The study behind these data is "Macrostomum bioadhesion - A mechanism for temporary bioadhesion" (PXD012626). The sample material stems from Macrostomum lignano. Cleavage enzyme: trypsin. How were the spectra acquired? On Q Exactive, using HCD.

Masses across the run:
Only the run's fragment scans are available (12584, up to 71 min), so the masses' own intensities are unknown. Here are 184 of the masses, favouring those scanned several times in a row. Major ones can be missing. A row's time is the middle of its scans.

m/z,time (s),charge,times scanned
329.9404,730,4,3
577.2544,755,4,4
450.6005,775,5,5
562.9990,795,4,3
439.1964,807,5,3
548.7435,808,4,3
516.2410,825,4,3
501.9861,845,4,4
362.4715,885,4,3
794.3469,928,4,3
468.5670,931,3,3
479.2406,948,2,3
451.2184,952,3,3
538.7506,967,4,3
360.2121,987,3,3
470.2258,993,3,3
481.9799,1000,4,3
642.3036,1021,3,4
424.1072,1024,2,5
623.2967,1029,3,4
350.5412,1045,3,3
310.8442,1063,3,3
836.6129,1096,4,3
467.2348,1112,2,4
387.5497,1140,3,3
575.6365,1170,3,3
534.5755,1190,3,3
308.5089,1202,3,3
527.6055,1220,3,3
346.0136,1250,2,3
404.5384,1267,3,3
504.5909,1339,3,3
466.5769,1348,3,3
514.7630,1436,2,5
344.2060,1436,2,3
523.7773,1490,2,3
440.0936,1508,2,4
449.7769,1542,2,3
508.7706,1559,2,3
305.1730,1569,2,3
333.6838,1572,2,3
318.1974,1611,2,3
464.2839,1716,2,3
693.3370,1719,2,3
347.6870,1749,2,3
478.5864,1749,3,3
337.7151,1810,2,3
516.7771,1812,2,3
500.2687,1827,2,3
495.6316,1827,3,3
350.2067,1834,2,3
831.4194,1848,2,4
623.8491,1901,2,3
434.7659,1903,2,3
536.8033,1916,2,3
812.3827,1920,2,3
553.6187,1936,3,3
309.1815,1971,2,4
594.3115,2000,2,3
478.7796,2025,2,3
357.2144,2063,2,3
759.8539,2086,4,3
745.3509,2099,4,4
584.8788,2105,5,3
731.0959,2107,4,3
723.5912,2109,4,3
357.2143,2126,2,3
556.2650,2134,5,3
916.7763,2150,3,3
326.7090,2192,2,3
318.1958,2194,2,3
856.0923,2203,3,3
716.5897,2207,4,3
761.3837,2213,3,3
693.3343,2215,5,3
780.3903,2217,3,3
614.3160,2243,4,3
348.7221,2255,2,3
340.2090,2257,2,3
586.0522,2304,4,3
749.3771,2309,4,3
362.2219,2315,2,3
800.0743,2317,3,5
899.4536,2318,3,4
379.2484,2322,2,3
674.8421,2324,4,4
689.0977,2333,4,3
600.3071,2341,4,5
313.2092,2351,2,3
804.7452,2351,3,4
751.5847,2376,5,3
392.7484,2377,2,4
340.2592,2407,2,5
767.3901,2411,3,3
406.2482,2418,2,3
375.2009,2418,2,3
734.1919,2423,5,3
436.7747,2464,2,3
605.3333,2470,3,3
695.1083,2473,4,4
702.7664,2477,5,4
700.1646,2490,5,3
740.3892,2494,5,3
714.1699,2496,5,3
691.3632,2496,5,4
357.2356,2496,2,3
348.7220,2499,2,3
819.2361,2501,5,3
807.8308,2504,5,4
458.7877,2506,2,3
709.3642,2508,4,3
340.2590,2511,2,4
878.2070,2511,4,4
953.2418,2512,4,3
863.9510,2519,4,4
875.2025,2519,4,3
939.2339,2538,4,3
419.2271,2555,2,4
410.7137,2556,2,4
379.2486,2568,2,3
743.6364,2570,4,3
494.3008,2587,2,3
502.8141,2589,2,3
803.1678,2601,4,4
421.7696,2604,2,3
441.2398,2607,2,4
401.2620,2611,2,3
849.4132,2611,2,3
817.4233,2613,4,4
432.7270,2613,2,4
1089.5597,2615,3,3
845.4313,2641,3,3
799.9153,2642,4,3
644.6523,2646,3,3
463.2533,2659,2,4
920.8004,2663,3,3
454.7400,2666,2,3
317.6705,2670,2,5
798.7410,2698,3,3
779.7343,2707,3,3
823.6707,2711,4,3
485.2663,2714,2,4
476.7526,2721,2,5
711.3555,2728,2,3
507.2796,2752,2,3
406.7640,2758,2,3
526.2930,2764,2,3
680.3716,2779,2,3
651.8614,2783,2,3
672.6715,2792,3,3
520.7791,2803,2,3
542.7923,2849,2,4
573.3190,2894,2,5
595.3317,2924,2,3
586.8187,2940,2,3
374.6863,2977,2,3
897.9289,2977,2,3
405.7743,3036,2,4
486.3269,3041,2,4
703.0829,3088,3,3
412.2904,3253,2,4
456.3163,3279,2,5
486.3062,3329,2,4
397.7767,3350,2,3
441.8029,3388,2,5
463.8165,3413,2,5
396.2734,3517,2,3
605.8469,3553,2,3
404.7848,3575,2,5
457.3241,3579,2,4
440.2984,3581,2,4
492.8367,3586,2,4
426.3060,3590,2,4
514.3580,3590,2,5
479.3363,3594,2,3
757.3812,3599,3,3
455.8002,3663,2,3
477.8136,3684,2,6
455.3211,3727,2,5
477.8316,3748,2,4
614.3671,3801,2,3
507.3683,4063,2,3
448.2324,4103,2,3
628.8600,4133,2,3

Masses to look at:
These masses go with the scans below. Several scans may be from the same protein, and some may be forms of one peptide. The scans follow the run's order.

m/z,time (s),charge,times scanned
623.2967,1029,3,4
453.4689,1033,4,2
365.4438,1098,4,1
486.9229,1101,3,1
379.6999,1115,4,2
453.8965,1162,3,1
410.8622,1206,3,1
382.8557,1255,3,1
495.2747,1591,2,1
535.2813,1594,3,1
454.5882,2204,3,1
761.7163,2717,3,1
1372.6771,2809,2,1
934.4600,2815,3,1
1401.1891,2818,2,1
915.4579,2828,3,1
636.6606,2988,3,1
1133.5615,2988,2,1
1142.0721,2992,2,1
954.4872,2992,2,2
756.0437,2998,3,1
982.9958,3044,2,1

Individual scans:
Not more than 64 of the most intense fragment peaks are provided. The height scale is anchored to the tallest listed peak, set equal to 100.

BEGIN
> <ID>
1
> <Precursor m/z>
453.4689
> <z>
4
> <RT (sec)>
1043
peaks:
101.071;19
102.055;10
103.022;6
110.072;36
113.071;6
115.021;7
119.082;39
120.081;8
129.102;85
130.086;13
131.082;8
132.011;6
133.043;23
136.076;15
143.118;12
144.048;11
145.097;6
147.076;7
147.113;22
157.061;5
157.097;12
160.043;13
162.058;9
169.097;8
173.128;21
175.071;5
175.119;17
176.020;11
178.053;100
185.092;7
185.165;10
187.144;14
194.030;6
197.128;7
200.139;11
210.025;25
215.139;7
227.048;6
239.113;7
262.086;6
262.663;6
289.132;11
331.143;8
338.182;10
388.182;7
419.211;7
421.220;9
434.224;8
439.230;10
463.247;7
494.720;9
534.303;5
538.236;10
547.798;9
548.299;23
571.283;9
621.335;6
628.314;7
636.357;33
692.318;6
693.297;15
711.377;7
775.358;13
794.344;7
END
Fragment ions:
| m/z | ion |
|---|---|
| 101.071 | immonium Q |
| 102.055 | immonium E |
| 110.072 | immonium H |
| 129.102 | y1-18 |
| 130.086 | y1-17 |
| 147.113 | y1 |
| 173.128 | a2 |
| 338.182 | b3 |
| 421.220 | b4-18 |
| 434.224 | y4 |
| 439.230 | b4 |
| 494.720 | y9^2+ |
| 534.303 | b5-18 |
| 538.236 | y10^2+ |
| 571.283 | y5 |
| 621.335 | b6-18 |
Best candidate: TVHTLSPSSDSQHGTEK (90%)
Source protein: VWFD domain-containing protein (BOX15_Mlig008746g5, A0A267G4B8)

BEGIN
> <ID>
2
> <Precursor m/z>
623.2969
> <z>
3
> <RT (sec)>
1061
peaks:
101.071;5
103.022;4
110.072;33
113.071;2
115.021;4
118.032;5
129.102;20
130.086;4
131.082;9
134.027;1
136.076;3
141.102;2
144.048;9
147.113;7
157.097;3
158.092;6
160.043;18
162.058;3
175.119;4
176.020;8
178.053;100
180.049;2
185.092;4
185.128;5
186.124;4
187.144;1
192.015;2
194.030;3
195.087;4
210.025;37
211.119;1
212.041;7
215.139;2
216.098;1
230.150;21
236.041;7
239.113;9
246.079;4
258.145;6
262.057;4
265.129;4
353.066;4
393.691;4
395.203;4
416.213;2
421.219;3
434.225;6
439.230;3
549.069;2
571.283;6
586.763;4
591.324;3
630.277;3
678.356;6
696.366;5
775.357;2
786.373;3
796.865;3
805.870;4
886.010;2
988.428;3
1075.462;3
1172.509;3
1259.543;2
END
Fragment ions:
| m/z | ion |
|---|---|
| 101.071 | immonium Q |
| 110.072 | immonium H |
| 129.102 | y1-18 |
| 130.086 | y1-17 |
| 131.082 | a1 |
| 147.113 | y1 |
| 230.150 | a2 |
| 258.145 | b2 |
| 393.691 | y7^2+ |
| 395.203 | b3 |
| 416.213 | y4-18 |
| 434.225 | y4 |
| 439.230 | internal HTLS |
| 571.283 | y5 |
| 586.763 | y11^2+ |
| 591.324 | b5-18 |
| 630.277 | y12^2+ |
| 678.356 | b6-18 |
| 696.366 | b6 |
| 786.373 | y7 |
| 796.865 | b15^2+ |
| 805.870 | y15^2+ |
| 988.428 | y9 |
| 1075.462 | y10 |
| 1172.509 | y11 |
| 1259.543 | y12 |
Best candidate: (+57.02)-TVHTLSPSSDSQHGTEK (50%); else TVH(+57.02)TLSPSSDSQHGTEK (15%); else something unlisted (35%)
Source protein: VWFD domain-containing protein (BOX15_Mlig008746g5, A0A267G4B8), if the peptide is right

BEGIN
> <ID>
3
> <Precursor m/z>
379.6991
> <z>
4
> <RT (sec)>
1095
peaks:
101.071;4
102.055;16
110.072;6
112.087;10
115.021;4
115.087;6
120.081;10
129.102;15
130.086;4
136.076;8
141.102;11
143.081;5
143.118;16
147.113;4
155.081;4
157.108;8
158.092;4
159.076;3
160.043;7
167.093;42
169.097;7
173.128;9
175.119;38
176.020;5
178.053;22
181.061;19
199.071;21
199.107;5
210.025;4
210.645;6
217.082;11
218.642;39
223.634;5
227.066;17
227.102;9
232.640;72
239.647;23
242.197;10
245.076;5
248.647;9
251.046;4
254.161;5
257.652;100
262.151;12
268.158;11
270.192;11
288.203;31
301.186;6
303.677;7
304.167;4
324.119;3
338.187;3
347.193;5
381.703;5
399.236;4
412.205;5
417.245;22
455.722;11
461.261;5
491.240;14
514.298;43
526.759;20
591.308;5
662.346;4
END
Fragment ions:
| m/z | ion |
|---|---|
| 102.055 | immonium E |
| 110.072 | immonium H |
| 112.087 | immonium R-17 |
| 120.081 | immonium F |
| 157.108 | y1-18 |
| 158.092 | y1-17 |
| 175.119 | y1 |
| 223.634 | b3-18^2+ |
| 232.640 | b3^2+ |
| 239.647 | y3^2+ |
| 242.197 | a2 |
| 268.158 | b4^2+ |
| 270.192 | b2 |
| 303.677 | b5^2+ |
| 304.167 | y4^2+ |
| 338.187 | b6-18^2+ |
| 347.193 | b6^2+ |
| 381.703 | b7-18^2+ |
| 412.205 | y6^2+ |
| 455.722 | y7^2+ |
| 461.261 | y3-17 |
| 491.240 | y8^2+ |
| 526.759 | y9^2+ |
Best candidate: RIH(+57.02)AASSEEFRR (85%); else something unlisted (15%)
Source protein: VWFD domain-containing protein (BOX15_Mlig008746g5, A0A267G4B8)

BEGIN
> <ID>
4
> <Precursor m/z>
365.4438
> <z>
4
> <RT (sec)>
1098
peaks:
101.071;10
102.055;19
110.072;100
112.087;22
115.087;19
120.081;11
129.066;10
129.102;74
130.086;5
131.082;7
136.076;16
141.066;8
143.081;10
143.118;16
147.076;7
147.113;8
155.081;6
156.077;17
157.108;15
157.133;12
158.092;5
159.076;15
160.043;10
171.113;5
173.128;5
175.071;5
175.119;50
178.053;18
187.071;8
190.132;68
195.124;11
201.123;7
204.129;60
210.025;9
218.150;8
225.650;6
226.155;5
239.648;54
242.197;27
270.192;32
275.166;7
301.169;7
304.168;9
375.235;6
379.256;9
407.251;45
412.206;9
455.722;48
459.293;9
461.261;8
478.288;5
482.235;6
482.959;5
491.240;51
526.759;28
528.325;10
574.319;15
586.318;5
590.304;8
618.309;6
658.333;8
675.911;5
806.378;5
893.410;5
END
Relative to scan 3, the neutral mass is about 57.02 Da lighter. The peaks in common include that scan's b2, y1, y4^2+, y6^2+, y7^2+ and y9^2+. Moved by the same mass, divided by the ion's charge: that scan's b3^2+ to 204.129, b4^2+ to 239.648, b5^2+ to 275.166.
Fragment ions:
| m/z | ion |
|---|---|
| 102.055 | immonium E |
| 110.072 | immonium H |
| 112.087 | immonium R-17 |
| 115.087 | internal AA-28 |
| 120.081 | immonium F |
| 131.082 | internal AS-28 |
| 141.066 | internal AS-18 |
| 143.081 | internal AA |
| 147.076 | internal SS-28 |
| 157.108 | y1-18 |
| 158.092 | y1-17 |
| 159.076 | internal AS |
| 175.071 | internal SS |
| 175.119 | y1 |
| 195.124 | b3-18^2+ |
| 204.129 | b3^2+ |
| 239.648 | b4^2+ |
| 242.197 | a2 |
| 270.192 | b2 |
| 275.166 | b5^2+ |
| 304.168 | y4^2+ |
| 379.256 | a3 |
| 407.251 | b3 |
| 412.206 | y6^2+ |
| 455.722 | y7^2+ |
| 461.261 | b4-17 |
| 478.288 | b4 |
| 482.235 | b9-18^2+ |
| 491.240 | b9^2+ |
| 526.759 | y9^2+ |
| 590.304 | y4-17 |
| 806.378 | y6-17 |
| 893.410 | y7-17 |
Best candidate: RIHAASSEEFRR (99%)
Source protein: VWFD domain-containing protein (BOX15_Mlig008746g5, A0A267G4B8)

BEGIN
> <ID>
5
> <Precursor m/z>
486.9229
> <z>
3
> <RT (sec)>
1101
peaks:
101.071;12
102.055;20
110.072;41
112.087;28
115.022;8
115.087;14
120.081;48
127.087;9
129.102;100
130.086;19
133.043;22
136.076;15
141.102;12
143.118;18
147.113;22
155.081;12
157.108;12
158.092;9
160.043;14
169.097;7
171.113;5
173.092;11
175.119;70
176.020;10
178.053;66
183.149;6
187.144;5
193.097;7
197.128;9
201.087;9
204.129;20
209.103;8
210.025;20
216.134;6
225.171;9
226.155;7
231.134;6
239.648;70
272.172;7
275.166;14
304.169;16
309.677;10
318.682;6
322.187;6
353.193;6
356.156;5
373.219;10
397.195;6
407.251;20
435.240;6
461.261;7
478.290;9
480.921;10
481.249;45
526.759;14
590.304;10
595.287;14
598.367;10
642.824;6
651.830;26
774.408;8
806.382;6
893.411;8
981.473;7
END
Same neutral mass as scan 4, in a different charge state and at about the same time. The peaks in common include scan 4's b3, b3^2+, b4, b4^2+, b5^2+, y1, y4^2+ and y9^2+.
Fragment ions:
| m/z | ion |
|---|---|
| 102.055 | immonium E |
| 110.072 | immonium H |
| 112.087 | immonium R-17 |
| 120.081 | immonium F |
| 127.087 | b2-17^2+ |
| 157.108 | y1-18 |
| 158.092 | y1-17 |
| 175.119 | y1 |
| 204.129 | b3^2+ |
| 209.103 | internal HA |
| 231.134 | b4-17^2+ |
| 239.648 | b4^2+ |
| 275.166 | b5^2+ |
| 304.169 | y4^2+ |
| 309.677 | b6-18^2+ |
| 318.682 | b6^2+ |
| 322.187 | internal IHA |
| 353.193 | b7-18^2+ |
| 397.195 | y10^3+ |
| 407.251 | b3 |
| 461.261 | b4-17 |
| 478.290 | b4 |
| 480.921 | precursor-18^3+ |
| 481.249 | precursor-17^3+ |
| 526.759 | y9^2+ |
| 590.304 | y4-17 |
| 595.287 | y10^2+ |
| 642.824 | b11^2+ |
| 651.830 | y11^2+ |
| 806.382 | y6-17 |
| 893.411 | y7-17 |
| 981.473 | b9 |
Best candidate: RIHAASSEEFRR (99%)
Source protein: VWFD domain-containing protein (BOX15_Mlig008746g5, A0A267G4B8)

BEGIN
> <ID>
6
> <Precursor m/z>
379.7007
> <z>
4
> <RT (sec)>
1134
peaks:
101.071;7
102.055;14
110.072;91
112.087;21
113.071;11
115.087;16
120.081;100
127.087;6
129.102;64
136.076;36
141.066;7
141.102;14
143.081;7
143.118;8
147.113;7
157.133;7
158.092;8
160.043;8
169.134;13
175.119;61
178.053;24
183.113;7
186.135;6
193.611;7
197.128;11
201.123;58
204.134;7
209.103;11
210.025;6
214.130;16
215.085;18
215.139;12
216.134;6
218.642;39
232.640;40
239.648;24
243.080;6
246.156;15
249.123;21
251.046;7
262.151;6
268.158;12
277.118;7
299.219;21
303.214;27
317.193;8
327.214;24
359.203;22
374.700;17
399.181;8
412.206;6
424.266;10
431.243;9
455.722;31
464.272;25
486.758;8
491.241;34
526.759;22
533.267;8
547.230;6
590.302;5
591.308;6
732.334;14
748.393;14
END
Same precursor as scan 3. A modification may sit on another residue here, which would move the fragments between the two sites. Shared peaks include that scan's b3^2+, b4^2+, y1, y3^2+, y6^2+, y7^2+, y8^2+ and y9^2+.
Fragment ions:
| m/z | ion |
|---|---|
| 102.055 | immonium E |
| 110.072 | immonium H |
| 112.087 | immonium R-17 |
| 115.087 | internal AA-28 |
| 120.081 | immonium F |
| 143.081 | internal AA |
| 158.092 | y1-17 |
| 175.119 | y1 |
| 186.135 | a1 |
| 209.103 | internal HA |
| 214.130 | b1 |
| 232.640 | b3^2+ |
| 239.648 | y3^2+ |
| 249.123 | internal EF-28 |
| 268.158 | b4^2+ |
| 277.118 | internal EF |
| 299.219 | a2 |
| 327.214 | b2 |
| 412.206 | y6^2+ |
| 455.722 | y7^2+ |
| 464.272 | b3 |
| 491.241 | y8^2+ |
| 526.759 | y9^2+ |
| 590.302 | y4-17 |
Best candidate: (+57.02)-RIHAASSEEFRR (75%); else RIH(+57.02)AASSEEFRR (5%); else something unlisted (20%)
Source protein: VWFD domain-containing protein (BOX15_Mlig008746g5, A0A267G4B8)

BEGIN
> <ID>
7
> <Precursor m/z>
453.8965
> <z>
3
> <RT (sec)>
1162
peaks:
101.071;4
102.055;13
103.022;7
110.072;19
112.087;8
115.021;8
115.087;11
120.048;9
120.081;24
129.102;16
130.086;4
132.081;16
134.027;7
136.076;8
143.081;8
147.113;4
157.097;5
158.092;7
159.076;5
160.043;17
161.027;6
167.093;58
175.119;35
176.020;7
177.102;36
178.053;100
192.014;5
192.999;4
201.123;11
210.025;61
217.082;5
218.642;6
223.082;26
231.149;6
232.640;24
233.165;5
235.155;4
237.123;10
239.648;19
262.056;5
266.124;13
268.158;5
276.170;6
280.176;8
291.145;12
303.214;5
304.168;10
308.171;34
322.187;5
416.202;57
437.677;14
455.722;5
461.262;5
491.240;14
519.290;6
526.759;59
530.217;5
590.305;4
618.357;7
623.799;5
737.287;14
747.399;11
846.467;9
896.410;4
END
Relative to scan 4, this peptide measures about 99.08 Da lighter. The peaks in common include scan 4's y1, y4^2+, y7^2+ and y9^2+. Moved by the same mass: that scan's b3 to 308.171 (b2 here).
Fragment ions:
| m/z | ion |
|---|---|
| 102.055 | immonium E |
| 110.072 | immonium H |
| 112.087 | immonium R-17 |
| 120.081 | immonium F |
| 158.092 | y1-17 |
| 175.119 | y1 |
| 239.648 | y3^2+ |
| 280.176 | a2 |
| 304.168 | y4^2+ |
| 308.171 | b2 |
| 416.202 | y10^3+ |
| 455.722 | y7^2+ |
| 461.262 | y3-17 |
| 491.240 | y8^2+ |
| 526.759 | y9^2+ |
| 590.305 | y4-17 |
| 623.799 | y10^2+ |
Best candidate: IH(+57.02)AASSEEFRR (80%); else (+57.02)-IHAASSEEFRR (10%)
Source protein: VWFD domain-containing protein (BOX15_Mlig008746g5, A0A267G4B8)

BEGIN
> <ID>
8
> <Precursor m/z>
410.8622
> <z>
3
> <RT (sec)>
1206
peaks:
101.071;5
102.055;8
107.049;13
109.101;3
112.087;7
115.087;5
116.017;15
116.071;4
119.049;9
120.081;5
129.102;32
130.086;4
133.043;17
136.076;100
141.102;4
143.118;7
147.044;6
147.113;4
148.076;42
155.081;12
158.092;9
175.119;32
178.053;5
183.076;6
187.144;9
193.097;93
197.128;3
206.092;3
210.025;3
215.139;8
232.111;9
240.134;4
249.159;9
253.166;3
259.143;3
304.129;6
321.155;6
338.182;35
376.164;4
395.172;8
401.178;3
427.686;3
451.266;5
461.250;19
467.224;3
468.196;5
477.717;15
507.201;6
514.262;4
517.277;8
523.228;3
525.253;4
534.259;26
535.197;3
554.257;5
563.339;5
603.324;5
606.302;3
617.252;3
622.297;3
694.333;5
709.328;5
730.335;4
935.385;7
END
Fragment ions:
| m/z | ion |
|---|---|
| 102.055 | immonium E |
| 112.087 | immonium R-17 |
| 136.076 | immonium Y |
| 158.092 | y1-17 |
| 175.119 | y1 |
| 249.159 | a2 |
| 259.143 | b2-18 |
| 321.155 | y2-17 |
| 338.182 | y2 |
| 401.178 | internal RED |
| 467.224 | y3 |
| 477.717 | y7^2+ |
| 514.262 | internal IRED |
| 525.253 | y8-18^2+ |
| 534.259 | y8^2+ |
| 554.257 | y4 |
Best candidate: YIREDSEYR (99%)
Source protein: VWFD domain-containing protein (BOX15_Mlig008746g5, A0A267G4B8)

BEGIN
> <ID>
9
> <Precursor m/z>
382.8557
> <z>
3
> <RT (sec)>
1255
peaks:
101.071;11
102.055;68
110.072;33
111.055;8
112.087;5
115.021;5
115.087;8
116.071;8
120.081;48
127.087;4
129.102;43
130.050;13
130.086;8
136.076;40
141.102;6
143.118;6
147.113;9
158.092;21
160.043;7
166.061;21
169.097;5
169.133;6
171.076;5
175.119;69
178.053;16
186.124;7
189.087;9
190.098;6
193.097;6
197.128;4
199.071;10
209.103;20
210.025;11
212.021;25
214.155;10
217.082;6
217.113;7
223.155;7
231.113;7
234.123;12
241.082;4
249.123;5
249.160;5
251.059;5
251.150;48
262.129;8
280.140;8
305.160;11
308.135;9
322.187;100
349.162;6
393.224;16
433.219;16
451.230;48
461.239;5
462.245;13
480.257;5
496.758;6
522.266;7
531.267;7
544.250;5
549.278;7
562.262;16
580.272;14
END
Fragment ions:
| m/z | ion |
|---|---|
| 102.055 | immonium E |
| 110.072 | immonium H |
| 112.087 | immonium R-17 |
| 120.081 | immonium F |
| 158.092 | y1-17 |
| 175.119 | y1 |
| 189.087 | internal SE-28 |
| 199.071 | internal SE-18 |
| 209.103 | internal HA |
| 217.082 | internal SE |
| 217.113 | y3-18^2+ |
| 223.155 | a2 |
| 251.150 | b2 |
| 280.140 | internal HAA |
| 305.160 | y2-17 |
| 322.187 | b3 |
| 393.224 | b4 |
| 433.219 | y3-18 |
| 451.230 | y3 |
| 462.245 | b5-18 |
| 480.257 | b5 |
| 549.278 | b6-18 |
| 562.262 | y4-18 |
| 580.272 | y4 |
Best candidate: IHAASSEEFR (99%)
Source protein: VWFD domain-containing protein (BOX15_Mlig008746g5, A0A267G4B8)

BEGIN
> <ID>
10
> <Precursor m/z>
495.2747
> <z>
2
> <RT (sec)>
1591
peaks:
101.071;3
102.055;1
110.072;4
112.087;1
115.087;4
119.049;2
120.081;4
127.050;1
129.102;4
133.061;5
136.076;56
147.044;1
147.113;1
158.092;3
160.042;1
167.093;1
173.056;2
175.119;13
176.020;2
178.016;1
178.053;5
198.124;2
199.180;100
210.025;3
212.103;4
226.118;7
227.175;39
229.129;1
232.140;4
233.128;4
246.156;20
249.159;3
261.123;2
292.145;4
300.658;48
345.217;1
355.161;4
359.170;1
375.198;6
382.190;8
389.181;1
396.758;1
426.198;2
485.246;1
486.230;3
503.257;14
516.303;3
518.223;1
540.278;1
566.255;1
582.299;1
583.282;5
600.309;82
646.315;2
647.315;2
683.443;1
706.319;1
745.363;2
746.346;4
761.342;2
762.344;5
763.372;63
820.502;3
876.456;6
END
Fragment ions:
| m/z | ion |
|---|---|
| 101.071 | immonium Q |
| 102.055 | immonium E |
| 112.087 | immonium R-17 |
| 136.076 | immonium Y |
| 158.092 | y1-17 |
| 175.119 | y1 |
| 198.124 | internal PQ-28 |
| 199.180 | a2 |
| 226.118 | internal PQ |
| 227.175 | b2 |
| 229.129 | y2-17 |
| 233.128 | internal YP-28 |
| 246.156 | y2 |
| 261.123 | internal YP |
| 292.145 | y5-17^2+ |
| 300.658 | y5^2+ |
| 355.161 | internal PQE |
| 375.198 | y3 |
| 382.190 | y6^2+ |
| 389.181 | internal YPQ |
| 426.198 | internal PQEA |
| 485.246 | y4-18 |
| 486.230 | y4-17 |
| 503.257 | y4 |
| 518.223 | internal YPQE |
| 582.299 | y5-18 |
| 583.282 | y5-17 |
| 600.309 | y5 |
| 745.363 | y6-18 |
| 746.346 | y6-17 |
| 763.372 | y6 |
| 876.456 | y7 |
Best candidate: LIYPQEAR (99%)
Source protein: VWFD domain-containing protein (BOX15_Mlig008746g5, A0A267G4B8)

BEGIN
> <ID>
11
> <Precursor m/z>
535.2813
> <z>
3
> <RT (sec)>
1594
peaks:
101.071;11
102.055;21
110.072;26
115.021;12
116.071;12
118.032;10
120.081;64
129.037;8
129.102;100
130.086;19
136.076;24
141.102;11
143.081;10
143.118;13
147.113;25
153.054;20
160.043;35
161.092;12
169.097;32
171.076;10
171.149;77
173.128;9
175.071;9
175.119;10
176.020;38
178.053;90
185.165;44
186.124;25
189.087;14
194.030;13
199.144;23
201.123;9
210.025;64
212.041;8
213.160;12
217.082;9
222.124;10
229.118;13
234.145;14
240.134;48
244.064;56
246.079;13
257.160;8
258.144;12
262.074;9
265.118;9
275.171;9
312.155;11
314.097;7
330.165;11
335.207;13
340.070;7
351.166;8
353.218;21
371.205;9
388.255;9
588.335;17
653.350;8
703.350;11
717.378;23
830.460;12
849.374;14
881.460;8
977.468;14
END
Fragment ions:
| m/z | ion |
|---|---|
| 102.055 | immonium E |
| 110.072 | immonium H |
| 120.081 | immonium F |
| 129.102 | y1-18 |
| 130.086 | y1-17 |
| 147.113 | y1 |
| 171.149 | a2 |
| 199.144 | b2 |
| 234.145 | y2 |
| 312.155 | internal LDT-18 |
| 330.165 | internal LDT |
| 371.205 | y3 |
| 703.350 | y12^2+ |
| 849.374 | y7 |
| 977.468 | y8 |
Best candidate: VVLDTVKDSEFHSK (90%)
Source protein: VWFD domain-containing protein (BOX15_Mlig008746g5, A0A267G4B8)

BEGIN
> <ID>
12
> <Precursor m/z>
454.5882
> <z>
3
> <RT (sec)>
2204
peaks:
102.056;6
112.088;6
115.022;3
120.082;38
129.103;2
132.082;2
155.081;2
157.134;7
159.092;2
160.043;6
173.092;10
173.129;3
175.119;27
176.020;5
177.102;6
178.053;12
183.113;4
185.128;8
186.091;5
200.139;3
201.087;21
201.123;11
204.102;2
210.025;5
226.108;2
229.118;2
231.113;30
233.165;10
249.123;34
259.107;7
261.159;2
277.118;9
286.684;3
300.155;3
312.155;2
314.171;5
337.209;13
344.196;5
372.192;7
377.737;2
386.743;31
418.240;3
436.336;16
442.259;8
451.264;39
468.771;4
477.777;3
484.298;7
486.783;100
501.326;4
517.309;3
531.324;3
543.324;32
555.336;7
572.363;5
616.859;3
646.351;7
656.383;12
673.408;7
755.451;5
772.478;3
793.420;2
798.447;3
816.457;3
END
Fragment ions:
| m/z | ion |
|---|---|
| 102.056 | a1 |
| 112.088 | immonium R-17 |
| 120.082 | immonium F |
| 155.081 | internal TA-18 |
| 157.134 | internal IA-28 |
| 173.092 | internal TA |
| 173.129 | internal VT-28 |
| 175.119 | y1 |
| 183.113 | internal VT-18 |
| 185.128 | internal IA |
| 201.087 | internal AE |
| 201.123 | internal VT |
| 229.118 | internal EV |
| 233.165 | internal FI-28 |
| 249.123 | a2 |
| 259.107 | b2-18 |
| 261.159 | internal FI |
| 277.118 | b2 |
| 286.684 | y5^2+ |
| 300.155 | internal AEV |
| 314.171 | internal IAE |
| 337.209 | y6^2+ |
| 372.192 | b3-18 |
| 377.737 | y7-18^2+ |
| 386.743 | y7^2+ |
| 442.259 | y8-18^2+ |
| 451.264 | y8^2+ |
| 477.777 | y9-18^2+ |
| 484.298 | y4-17 |
| 486.783 | y9^2+ |
| 501.326 | y4 |
| 543.324 | y10^2+ |
| 555.336 | y5-17 |
| 572.363 | y5 |
| 616.859 | y11^2+ |
| 656.383 | y6-17 |
| 673.408 | y6 |
| 755.451 | y7-17 |
| 772.478 | y7 |
Best candidate: EFIAEVTAGLRR (99%)
Source protein: VWFD domain-containing protein (BOX15_Mlig008746g5, A0A267G4B8)

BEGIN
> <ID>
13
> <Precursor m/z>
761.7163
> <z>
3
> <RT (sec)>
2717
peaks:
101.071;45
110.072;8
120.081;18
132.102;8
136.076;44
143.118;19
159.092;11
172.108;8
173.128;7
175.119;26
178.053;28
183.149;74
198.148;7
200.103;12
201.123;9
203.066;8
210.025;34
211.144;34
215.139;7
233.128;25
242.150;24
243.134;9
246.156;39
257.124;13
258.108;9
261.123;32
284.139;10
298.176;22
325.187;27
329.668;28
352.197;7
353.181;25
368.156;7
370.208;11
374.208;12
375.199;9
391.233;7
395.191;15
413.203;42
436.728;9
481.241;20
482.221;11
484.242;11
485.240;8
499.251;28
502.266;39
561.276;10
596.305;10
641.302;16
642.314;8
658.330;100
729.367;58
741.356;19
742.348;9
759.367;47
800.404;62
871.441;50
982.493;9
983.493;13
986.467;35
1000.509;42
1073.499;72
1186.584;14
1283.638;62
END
Fragment ions:
| m/z | ion |
|---|---|
| 101.071 | a1 |
| 136.076 | immonium Y |
| 159.092 | immonium W |
| 172.108 | a2 |
| 173.128 | internal LS-28 |
| 175.119 | y1 |
| 183.149 | internal PL-28 |
| 200.103 | b2 |
| 201.123 | internal LS |
| 203.066 | internal SD |
| 211.144 | internal PL |
| 215.139 | internal IE-28 |
| 233.128 | internal PY-28 |
| 242.150 | internal LQ |
| 243.134 | internal IE |
| 246.156 | y2 |
| 257.124 | b3 |
| 258.108 | internal DAA |
| 261.123 | internal PY |
| 284.139 | internal PW |
| 298.176 | internal PLS |
| 329.668 | y5^2+ |
| 352.197 | b4-18 |
| 353.181 | b4-17 |
| 370.208 | b4 |
| 374.208 | internal PYL |
| 375.199 | y3 |
| 413.203 | internal PLSD |
| 481.241 | b5-18 |
| 482.221 | b5-17 |
| 484.242 | internal PLSDA |
| 499.251 | b5 |
| 502.266 | internal PYLQ |
| 561.276 | y4 |
| 596.305 | b6 |
| 641.302 | y5-17 |
| 658.330 | y5 |
| 729.367 | y6 |
| 741.356 | b7-18 |
| 759.367 | b7 |
| 800.404 | y7 |
| 871.441 | y8 |
| 982.493 | b9-18 |
| 986.467 | y9 |
| 1000.509 | b9 |
| 1073.499 | y10 |
| 1186.584 | y11 |
| 1283.638 | y12 |
Best candidate: QAGIEPYLQPLSDAAAPWEAR (99%)
Source protein: VWFD domain-containing protein (BOX15_Mlig008746g5, A0A267G4B8)

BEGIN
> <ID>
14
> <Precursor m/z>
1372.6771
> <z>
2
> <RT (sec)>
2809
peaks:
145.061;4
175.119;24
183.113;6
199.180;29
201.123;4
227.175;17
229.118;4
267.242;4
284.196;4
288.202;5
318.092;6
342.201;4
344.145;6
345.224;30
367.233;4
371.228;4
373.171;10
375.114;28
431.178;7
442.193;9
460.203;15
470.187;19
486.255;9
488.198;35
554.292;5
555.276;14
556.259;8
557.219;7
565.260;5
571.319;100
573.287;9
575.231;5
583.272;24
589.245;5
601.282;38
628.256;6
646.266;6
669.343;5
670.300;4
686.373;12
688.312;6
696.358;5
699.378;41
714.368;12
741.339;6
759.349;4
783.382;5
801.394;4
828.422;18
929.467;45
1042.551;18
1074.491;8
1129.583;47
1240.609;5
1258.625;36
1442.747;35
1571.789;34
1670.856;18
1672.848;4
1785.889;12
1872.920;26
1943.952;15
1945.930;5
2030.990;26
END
Fragment ions:
| m/z | ion |
|---|---|
| 145.061 | internal GS |
| 175.119 | y1 |
| 183.113 | internal IS-18 |
| 199.180 | a2 |
| 201.123 | internal IS |
| 227.175 | b2 |
| 229.118 | internal DI |
| 284.196 | b3 |
| 288.202 | y2 |
| 318.092 | internal SDD |
| 344.145 | internal DDI |
| 345.224 | y3 |
| 371.228 | b4 |
| 373.171 | internal IGSD |
| 375.114 | internal GSDD |
| 431.178 | internal SDDI |
| 486.255 | b5 |
| 554.292 | y5-17 |
| 571.319 | y5 |
| 573.287 | a6 |
| 583.272 | b6-18 |
| 601.282 | b6 |
| 686.373 | a7 |
| 696.358 | b7-18 |
| 699.378 | y6 |
| 714.368 | b7 |
| 783.382 | b8-18 |
| 801.394 | b8 |
| 828.422 | y7 |
| 929.467 | y8 |
| 1042.551 | y9 |
| 1074.491 | b11 |
| 1129.583 | y10 |
| 1240.609 | y11-18 |
| 1258.625 | y11 |
| 1442.747 | y13 |
| 1571.789 | y14 |
| 1670.856 | y15 |
| 1785.889 | y16 |
| 1872.920 | y17 |
| 1943.952 | y18 |
| 2030.990 | y19 |
Best candidate: LIGSDDISASDVEALESLTEQPEGLR (99%)
Source protein: VWFD domain-containing protein (BOX15_Mlig008746g5, A0A267G4B8)

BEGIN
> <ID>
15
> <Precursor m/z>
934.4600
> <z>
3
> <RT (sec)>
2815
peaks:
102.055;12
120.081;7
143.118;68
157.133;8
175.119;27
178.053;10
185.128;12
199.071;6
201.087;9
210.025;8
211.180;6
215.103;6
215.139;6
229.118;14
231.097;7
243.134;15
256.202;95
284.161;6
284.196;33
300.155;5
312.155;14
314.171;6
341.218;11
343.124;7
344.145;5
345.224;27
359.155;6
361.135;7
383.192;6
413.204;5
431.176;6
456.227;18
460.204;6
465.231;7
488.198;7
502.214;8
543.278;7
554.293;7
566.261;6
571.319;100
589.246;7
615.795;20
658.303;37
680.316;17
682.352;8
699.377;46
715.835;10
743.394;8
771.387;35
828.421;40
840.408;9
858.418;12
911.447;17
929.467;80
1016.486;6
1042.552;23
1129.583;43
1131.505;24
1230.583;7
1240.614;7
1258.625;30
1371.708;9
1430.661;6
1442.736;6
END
Against scan 14, the neutral mass is about 57.02 Da heavier. Shared peaks include scan 14's y3, y5, y6, y7, y9, y10, y11 and y13. Moved by the same mass: that scan's b2 to 284.196, b3 to 341.218, b5 to 543.278, b6 to 658.303, b7 to 771.387.
Fragment ions:
| m/z | ion |
|---|---|
| 102.055 | immonium E |
| 143.118 | a1 |
| 157.133 | internal AL-28 |
| 175.119 | y1 |
| 185.128 | internal AL |
| 201.087 | internal EA |
| 215.103 | internal DV |
| 215.139 | internal LT |
| 229.118 | internal DI |
| 231.097 | internal TE |
| 243.134 | internal LE |
| 256.202 | a2 |
| 284.196 | b2 |
| 300.155 | internal VEA |
| 314.171 | internal EAL |
| 341.218 | b3 |
| 344.145 | internal DDI |
| 345.224 | y3 |
| 359.155 | internal TEQ |
| 361.135 | internal SASD |
| 431.176 | internal SDDI |
| 456.227 | y8-18^2+ |
| 543.278 | b5 |
| 554.293 | y5-17 |
| 571.319 | y5 |
| 658.303 | b6 |
| 682.352 | y6-17 |
| 699.377 | y6 |
| 743.394 | a7 |
| 771.387 | b7 |
| 828.421 | y7 |
| 840.408 | b8-18 |
| 858.418 | b8 |
| 911.447 | b9-18 |
| 1016.486 | b10 |
| 1042.552 | y9 |
| 1129.583 | y10 |
| 1131.505 | b11 |
| 1230.583 | b12 |
| 1240.614 | y11-18 |
| 1258.625 | y11 |
| 1371.708 | y12 |
| 1430.661 | b14 |
| 1442.736 | y13 |
Best candidate: (+57.02)-LIGSDDISASDVEALESLTEQPEGLR (65%); else something unlisted (35%)
Source protein: VWFD domain-containing protein (BOX15_Mlig008746g5, A0A267G4B8), if the peptide is right

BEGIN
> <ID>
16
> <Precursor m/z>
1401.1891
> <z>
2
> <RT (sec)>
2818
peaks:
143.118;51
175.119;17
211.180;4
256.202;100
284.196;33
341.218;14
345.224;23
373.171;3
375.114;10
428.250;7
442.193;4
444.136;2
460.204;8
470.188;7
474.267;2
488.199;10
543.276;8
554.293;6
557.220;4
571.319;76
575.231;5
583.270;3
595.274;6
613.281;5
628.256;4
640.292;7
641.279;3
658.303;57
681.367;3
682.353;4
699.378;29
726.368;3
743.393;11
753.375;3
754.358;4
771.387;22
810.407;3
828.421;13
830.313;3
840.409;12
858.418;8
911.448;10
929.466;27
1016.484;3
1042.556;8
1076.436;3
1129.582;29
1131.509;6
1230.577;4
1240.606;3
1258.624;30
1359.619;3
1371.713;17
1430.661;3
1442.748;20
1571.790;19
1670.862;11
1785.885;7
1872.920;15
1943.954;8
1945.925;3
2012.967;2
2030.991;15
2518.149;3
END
Against scan 14, this peptide measures about 57.02 Da heavier. Recurring here: scan 14's y10, y11, y13, y14, y15, y16, y18 and y19. Shifted by that mass: scan 14's b2 to 284.196, b3 to 341.218, b4 to 428.250, b5 to 543.276, b6 to 658.303.
Fragment ions:
| m/z | ion |
|---|---|
| 143.118 | a1 |
| 175.119 | y1 |
| 256.202 | a2 |
| 284.196 | b2 |
| 341.218 | b3 |
| 345.224 | y3 |
| 373.171 | internal IGSD |
| 375.114 | internal GSDD |
| 428.250 | b4 |
| 474.267 | y4 |
| 543.276 | b5 |
| 554.293 | y5-17 |
| 571.319 | y5 |
| 640.292 | b6-18 |
| 658.303 | b6 |
| 681.367 | y6-18 |
| 682.353 | y6-17 |
| 699.378 | y6 |
| 743.393 | a7 |
| 753.375 | b7-18 |
| 771.387 | b7 |
| 810.407 | y7-18 |
| 828.421 | y7 |
| 840.409 | b8-18 |
| 858.418 | b8 |
| 911.448 | b9-18 |
| 1016.484 | b10 |
| 1042.556 | y9 |
| 1129.582 | y10 |
| 1131.509 | b11 |
| 1230.577 | b12 |
| 1240.606 | y11-18 |
| 1258.624 | y11 |
| 1359.619 | b13 |
| 1371.713 | y12 |
| 1430.661 | b14 |
| 1442.748 | y13 |
| 1571.790 | y14 |
| 1670.862 | y15 |
| 1785.885 | y16 |
| 1872.920 | b18 |
| 1943.954 | y18 |
| 2012.967 | y19-18 |
| 2030.991 | y19 |
Best candidate: (+57.02)-LIGSDDISASDVEALESLTEQPEGLR (65%); else something unlisted (35%)
Source protein: VWFD domain-containing protein (BOX15_Mlig008746g5, A0A267G4B8), if the peptide is right

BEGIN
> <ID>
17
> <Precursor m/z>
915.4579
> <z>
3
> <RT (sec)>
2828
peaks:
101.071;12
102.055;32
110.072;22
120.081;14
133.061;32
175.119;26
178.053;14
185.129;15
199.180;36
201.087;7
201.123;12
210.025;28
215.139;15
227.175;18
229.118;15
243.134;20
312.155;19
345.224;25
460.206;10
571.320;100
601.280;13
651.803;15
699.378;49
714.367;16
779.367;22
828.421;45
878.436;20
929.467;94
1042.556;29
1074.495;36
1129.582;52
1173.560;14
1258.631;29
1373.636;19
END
The same neutral mass as scan 14, in a different charge state and at about the same time. Recurring here: scan 14's y3, y5, y6, y7, y8, y9, y10 and y11.
Fragment ions:
| m/z | ion |
|---|---|
| 101.071 | immonium Q |
| 102.055 | immonium E |
| 175.119 | y1 |
| 185.129 | internal AL |
| 199.180 | a2 |
| 201.087 | internal EA |
| 201.123 | internal IS |
| 215.139 | internal LT |
| 227.175 | b2 |
| 229.118 | internal DI |
| 243.134 | internal LE |
| 345.224 | y3 |
| 571.320 | y5 |
| 601.280 | b6 |
| 699.378 | y6 |
| 714.367 | b7 |
| 828.421 | y7 |
| 929.467 | y8 |
| 1042.556 | y9 |
| 1074.495 | b11 |
| 1129.582 | y10 |
| 1173.560 | b12 |
| 1258.631 | y11 |
| 1373.636 | b14 |
Best candidate: LIGSDDISASDVEALESLTEQPEGLR (90%)
Source protein: VWFD domain-containing protein (BOX15_Mlig008746g5, A0A267G4B8)

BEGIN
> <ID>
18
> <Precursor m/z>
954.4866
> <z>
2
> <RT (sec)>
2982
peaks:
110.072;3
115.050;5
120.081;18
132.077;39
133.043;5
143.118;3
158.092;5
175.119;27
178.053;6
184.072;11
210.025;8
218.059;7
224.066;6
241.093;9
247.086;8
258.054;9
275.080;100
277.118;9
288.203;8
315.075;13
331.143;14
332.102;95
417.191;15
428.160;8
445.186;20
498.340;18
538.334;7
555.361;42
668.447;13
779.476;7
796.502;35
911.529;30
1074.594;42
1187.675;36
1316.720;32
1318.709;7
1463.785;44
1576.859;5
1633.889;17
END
Fragment ions:
| m/z | ion |
|---|---|
| 120.081 | immonium F |
| 133.043 | immonium C(cam) |
| 158.092 | y1-17 |
| 175.119 | y1 |
| 218.059 | internal C(+57.02)G |
| 247.086 | a2 |
| 258.054 | b2-17 |
| 275.080 | b2 |
| 277.118 | internal FE |
| 288.203 | y2 |
| 315.075 | b3-17 |
| 331.143 | internal C(+57.02)GL |
| 332.102 | b3 |
| 417.191 | a4 |
| 428.160 | b4-17 |
| 445.186 | b4 |
| 498.340 | y4 |
| 538.334 | y5-17 |
| 555.361 | y5 |
| 668.447 | y6 |
| 779.476 | y7-17 |
| 796.502 | y7 |
| 911.529 | y8 |
| 1074.594 | y9 |
| 1187.675 | y10 |
| 1316.720 | y11 |
| 1463.785 | y12 |
| 1576.859 | y13 |
| 1633.889 | y14 |
Best candidate: NC(+57.02)GLFELYDQLGPIIR (99%)
Source protein: VWFD domain-containing protein (BOX15_Mlig008746g5, A0A267G4B8)

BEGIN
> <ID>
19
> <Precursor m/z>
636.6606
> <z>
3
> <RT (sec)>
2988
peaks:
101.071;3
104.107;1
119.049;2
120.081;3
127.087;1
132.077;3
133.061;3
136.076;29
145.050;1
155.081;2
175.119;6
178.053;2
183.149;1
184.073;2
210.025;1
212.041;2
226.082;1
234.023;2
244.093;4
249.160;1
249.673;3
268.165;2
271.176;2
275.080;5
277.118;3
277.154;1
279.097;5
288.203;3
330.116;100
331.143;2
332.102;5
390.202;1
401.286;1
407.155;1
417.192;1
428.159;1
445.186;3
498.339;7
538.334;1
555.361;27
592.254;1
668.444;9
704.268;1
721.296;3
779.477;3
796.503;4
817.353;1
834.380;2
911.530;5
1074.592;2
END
The same neutral mass as scan 18, at another charge and at about the same time. Recurring here: that scan's y1, y2, y4, y5, y6, y7, y8 and y9.
Fragment ions:
| m/z | ion |
|---|---|
| 101.071 | immonium Q |
| 120.081 | immonium F |
| 127.087 | internal GP-28 |
| 136.076 | immonium Y |
| 155.081 | internal GP |
| 175.119 | y1 |
| 244.093 | internal DQ |
| 249.160 | internal LY-28 |
| 249.673 | y4^2+ |
| 268.165 | internal LGP |
| 271.176 | y2-17 |
| 275.080 | b2 |
| 277.118 | internal FE |
| 277.154 | internal LY |
| 279.097 | internal YD |
| 288.203 | y2 |
| 331.143 | internal C(+57.02)GL |
| 332.102 | b3 |
| 390.202 | internal LFE |
| 401.286 | y3 |
| 407.155 | internal YDQ |
| 417.192 | a4 |
| 428.159 | b4-17 |
| 445.186 | b4 |
| 498.339 | y4 |
| 538.334 | y5-17 |
| 555.361 | y5 |
| 592.254 | b5 |
| 668.444 | y6 |
| 704.268 | b6-17 |
| 721.296 | b6 |
| 779.477 | y7-17 |
| 796.503 | y7 |
| 817.353 | b7-17 |
| 834.380 | b7 |
| 911.530 | y8 |
| 1074.592 | y9 |
Best candidate: NC(+57.02)GLFELYDQLGPIIR (99%)
Source protein: VWFD domain-containing protein (BOX15_Mlig008746g5, A0A267G4B8)

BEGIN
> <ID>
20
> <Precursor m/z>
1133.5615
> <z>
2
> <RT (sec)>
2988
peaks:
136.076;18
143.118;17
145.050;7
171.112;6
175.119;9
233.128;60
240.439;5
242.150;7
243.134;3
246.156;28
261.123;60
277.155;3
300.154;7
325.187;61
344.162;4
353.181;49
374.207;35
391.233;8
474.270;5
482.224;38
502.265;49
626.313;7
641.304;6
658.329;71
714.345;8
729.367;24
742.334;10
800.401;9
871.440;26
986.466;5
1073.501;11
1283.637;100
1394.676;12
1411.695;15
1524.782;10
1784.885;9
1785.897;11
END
Relative to scan 13, the neutral mass is about 17.02 Da lighter. Recurring here: that scan's y2, y5, y6, y7, y8, y9, y10 and y12. Moved by the same mass: scan 13's b4 to 353.181, b5 to 482.224, b7 to 742.334.
Fragment ions:
| m/z | ion |
|---|---|
| 136.076 | immonium Y |
| 143.118 | internal GI-28 |
| 171.112 | internal GI |
| 175.119 | y1 |
| 233.128 | internal PY-28 |
| 242.150 | internal LQ |
| 243.134 | internal IE |
| 246.156 | y2 |
| 261.123 | internal PY |
| 277.155 | internal YL |
| 300.154 | internal GIE |
| 325.187 | a4 |
| 353.181 | b4 |
| 374.207 | internal PYL |
| 482.224 | b5 |
| 502.265 | internal PYLQ |
| 641.304 | y5-17 |
| 658.329 | y5 |
| 714.345 | a7 |
| 729.367 | y6 |
| 742.334 | b7 |
| 800.401 | y7 |
| 871.440 | y8 |
| 986.466 | y9 |
| 1073.501 | y10 |
| 1283.637 | y12 |
| 1394.676 | y13-17 |
| 1411.695 | y13 |
| 1524.782 | y14 |
| 1784.885 | y16 |
| 1785.897 | y16 M+1 |
Best candidate: (-17.03)-QAGIEPYLQPLSDAAAPWEAR (99%)
Source protein: VWFD domain-containing protein (BOX15_Mlig008746g5, A0A267G4B8)

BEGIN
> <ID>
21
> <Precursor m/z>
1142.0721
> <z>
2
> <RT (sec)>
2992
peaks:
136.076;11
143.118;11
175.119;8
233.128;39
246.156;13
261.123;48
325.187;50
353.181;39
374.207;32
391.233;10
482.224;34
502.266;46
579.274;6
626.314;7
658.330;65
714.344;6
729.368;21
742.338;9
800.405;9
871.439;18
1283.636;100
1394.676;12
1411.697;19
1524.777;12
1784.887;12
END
The same neutral mass as scan 13, in a different charge state, but 5 min later. The peaks in common include that scan's y1, y2, y5, y6, y7, y8 and y12.
Fragment ions:
| m/z | ion |
|---|---|
| 136.076 | immonium Y |
| 175.119 | y1 |
| 233.128 | internal PY-28 |
| 246.156 | y2 |
| 261.123 | internal PY |
| 353.181 | b4-17 |
| 374.207 | internal PYL |
| 482.224 | b5-17 |
| 502.266 | internal PYLQ |
| 579.274 | b6-17 |
| 658.330 | y5 |
| 729.368 | y6 |
| 742.338 | b7-17 |
| 800.405 | y7 |
| 871.439 | y8 |
| 1283.636 | y12 |
| 1411.697 | y13 |
| 1524.777 | y14 |
| 1784.887 | y16 |
Best candidate: QAGIEPYLQPLSDAAAPWEAR (99%)
Source protein: VWFD domain-containing protein (BOX15_Mlig008746g5, A0A267G4B8)

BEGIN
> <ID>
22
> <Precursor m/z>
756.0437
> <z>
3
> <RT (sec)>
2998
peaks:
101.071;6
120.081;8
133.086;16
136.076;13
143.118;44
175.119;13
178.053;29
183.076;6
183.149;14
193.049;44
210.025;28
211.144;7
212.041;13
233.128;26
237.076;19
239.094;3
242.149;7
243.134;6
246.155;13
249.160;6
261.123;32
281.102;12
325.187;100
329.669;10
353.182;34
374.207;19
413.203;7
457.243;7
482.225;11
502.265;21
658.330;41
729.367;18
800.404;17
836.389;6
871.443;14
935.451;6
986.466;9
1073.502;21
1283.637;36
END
The same neutral mass as scan 20, in a different charge state and at about the same time. Shared peaks include that scan's y2, y5, y6, y7, y8, y9, y10 and y12.
Fragment ions:
| m/z | ion |
|---|---|
| 101.071 | immonium Q |
| 136.076 | immonium Y |
| 175.119 | y1 |
| 183.076 | b2 |
| 242.149 | internal AGI |
| 246.155 | y2 |
| 325.187 | a4 |
| 329.669 | y5^2+ |
| 353.182 | b4 |
| 374.207 | internal PYL |
| 413.203 | internal PLSD |
| 482.225 | b5 |
| 502.265 | internal PYLQ |
| 658.330 | y5 |
| 729.367 | y6 |
| 800.404 | y7 |
| 871.443 | y8 |
| 986.466 | y9 |
| 1073.502 | y10 |
| 1283.637 | y12 |
Best candidate: (-17.03)-QAGIEPYLQPLSDAAAPWEAR (99%)
Source protein: VWFD domain-containing protein (BOX15_Mlig008746g5, A0A267G4B8)

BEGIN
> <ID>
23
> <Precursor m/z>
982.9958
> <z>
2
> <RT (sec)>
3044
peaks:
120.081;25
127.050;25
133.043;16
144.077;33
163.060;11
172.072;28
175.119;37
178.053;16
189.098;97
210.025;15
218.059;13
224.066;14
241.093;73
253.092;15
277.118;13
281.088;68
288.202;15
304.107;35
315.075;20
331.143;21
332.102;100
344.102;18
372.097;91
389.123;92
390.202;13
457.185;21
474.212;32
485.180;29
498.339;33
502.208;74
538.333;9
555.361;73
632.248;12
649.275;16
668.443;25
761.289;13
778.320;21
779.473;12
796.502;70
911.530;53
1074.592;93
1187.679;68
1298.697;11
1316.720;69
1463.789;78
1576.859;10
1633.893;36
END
Relative to scan 19, the neutral mass is about 57.02 Da heavier. Shared peaks include that scan's y1, y2, y4, y5, y6, y7, y8 and y9. Moved by the same mass: that scan's b2 to 332.102, b3 to 389.123, b4 to 502.208, b5 to 649.275, b6 to 778.320.
Fragment ions:
| m/z | ion |
|---|---|
| 120.081 | immonium F |
| 133.043 | immonium C(cam) |
| 144.077 | a1 |
| 172.072 | b1 |
| 175.119 | y1 |
| 218.059 | internal C(+57.02)G |
| 277.118 | internal FE |
| 288.202 | y2 |
| 304.107 | a2 |
| 315.075 | b2-17 |
| 331.143 | internal C(+57.02)GL |
| 332.102 | b2 |
| 372.097 | b3-17 |
| 389.123 | b3 |
| 390.202 | internal LFE |
| 474.212 | a4 |
| 485.180 | b4-17 |
| 498.339 | y4 |
| 502.208 | b4 |
| 538.333 | y5-17 |
| 555.361 | y5 |
| 632.248 | b5-17 |
| 649.275 | b5 |
| 668.443 | y6 |
| 761.289 | b6-17 |
| 778.320 | b6 |
| 779.473 | y7-17 |
| 796.502 | y7 |
| 911.530 | y8 |
| 1074.592 | y9 |
| 1187.679 | y10 |
| 1316.720 | y11 |
| 1463.789 | y12 |
| 1576.859 | y13 |
| 1633.893 | y14 |
Best candidate: (+57.02)-NC(+57.02)GLFELYDQLGPIIR (55%); else something unlisted (45%)
Source protein: VWFD domain-containing protein (BOX15_Mlig008746g5, A0A267G4B8), if the peptide is right

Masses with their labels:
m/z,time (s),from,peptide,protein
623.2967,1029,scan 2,(+57.02)-TVHTLSPSSDSQHGTEK (only a guess),"VWFD domain-containing protein (A0A267G4B8), if the peptide is right"
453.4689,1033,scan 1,TVHTLSPSSDSQHGTEK,VWFD domain-containing protein (A0A267G4B8)
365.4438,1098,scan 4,RIHAASSEEFRR,VWFD domain-containing protein (A0A267G4B8)
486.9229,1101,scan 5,RIHAASSEEFRR,VWFD domain-containing protein (A0A267G4B8)
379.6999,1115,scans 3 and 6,RIH(+57.02)AASSEEFRR,VWFD domain-containing protein (A0A267G4B8)
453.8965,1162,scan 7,IH(+57.02)AASSEEFRR (site uncertain),VWFD domain-containing protein (A0A267G4B8)
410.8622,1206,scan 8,YIREDSEYR,VWFD domain-containing protein (A0A267G4B8)
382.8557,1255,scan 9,IHAASSEEFR,VWFD domain-containing protein (A0A267G4B8)
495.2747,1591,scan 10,LIYPQEAR,VWFD domain-containing protein (A0A267G4B8)
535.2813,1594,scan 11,VVLDTVKDSEFHSK,VWFD domain-containing protein (A0A267G4B8)
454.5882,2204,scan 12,EFIAEVTAGLRR,VWFD domain-containing protein (A0A267G4B8)
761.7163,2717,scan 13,QAGIEPYLQPLSDAAAPWEAR,VWFD domain-containing protein (A0A267G4B8)
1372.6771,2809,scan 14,LIGSDDISASDVEALESLTEQPEGLR,VWFD domain-containing protein (A0A267G4B8)
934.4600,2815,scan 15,(+57.02)-LIGSDDISASDVEALESLTEQPEGLR (uncertain),"VWFD domain-containing protein (A0A267G4B8), if the peptide is right"
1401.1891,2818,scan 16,(+57.02)-LIGSDDISASDVEALESLTEQPEGLR (uncertain),"VWFD domain-containing protein (A0A267G4B8), if the peptide is right"
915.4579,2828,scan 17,LIGSDDISASDVEALESLTEQPEGLR,VWFD domain-containing protein (A0A267G4B8)
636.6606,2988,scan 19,NC(+57.02)GLFELYDQLGPIIR,VWFD domain-containing protein (A0A267G4B8)
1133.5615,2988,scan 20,(-17.03)-QAGIEPYLQPLSDAAAPWEAR,VWFD domain-containing protein (A0A267G4B8)
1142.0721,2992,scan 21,QAGIEPYLQPLSDAAAPWEAR,VWFD domain-containing protein (A0A267G4B8)
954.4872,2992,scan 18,NC(+57.02)GLFELYDQLGPIIR,VWFD domain-containing protein (A0A267G4B8)
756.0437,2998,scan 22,(-17.03)-QAGIEPYLQPLSDAAAPWEAR,VWFD domain-containing protein (A0A267G4B8)
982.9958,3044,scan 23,(+57.02)-NC(+57.02)GLFELYDQLGPIIR (uncertain),"VWFD domain-containing protein (A0A267G4B8), if the peptide is right"

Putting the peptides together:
- Scans 1, 3, 4, 5, 6, 7, 8, 9, 10, 11, 12, 13, 14, 17, 18, 19, 20, 21 and 22: 11 peptides of VWFD domain-containing protein (BOX15_Mlig008746g5, A0A267G4B8). These scans cover residues 346-362, 371-404, 538-551, 579-623, 637-652 and 695-703 of its 2152 residues. Scans 2, 15, 16 and 23 may belong here too.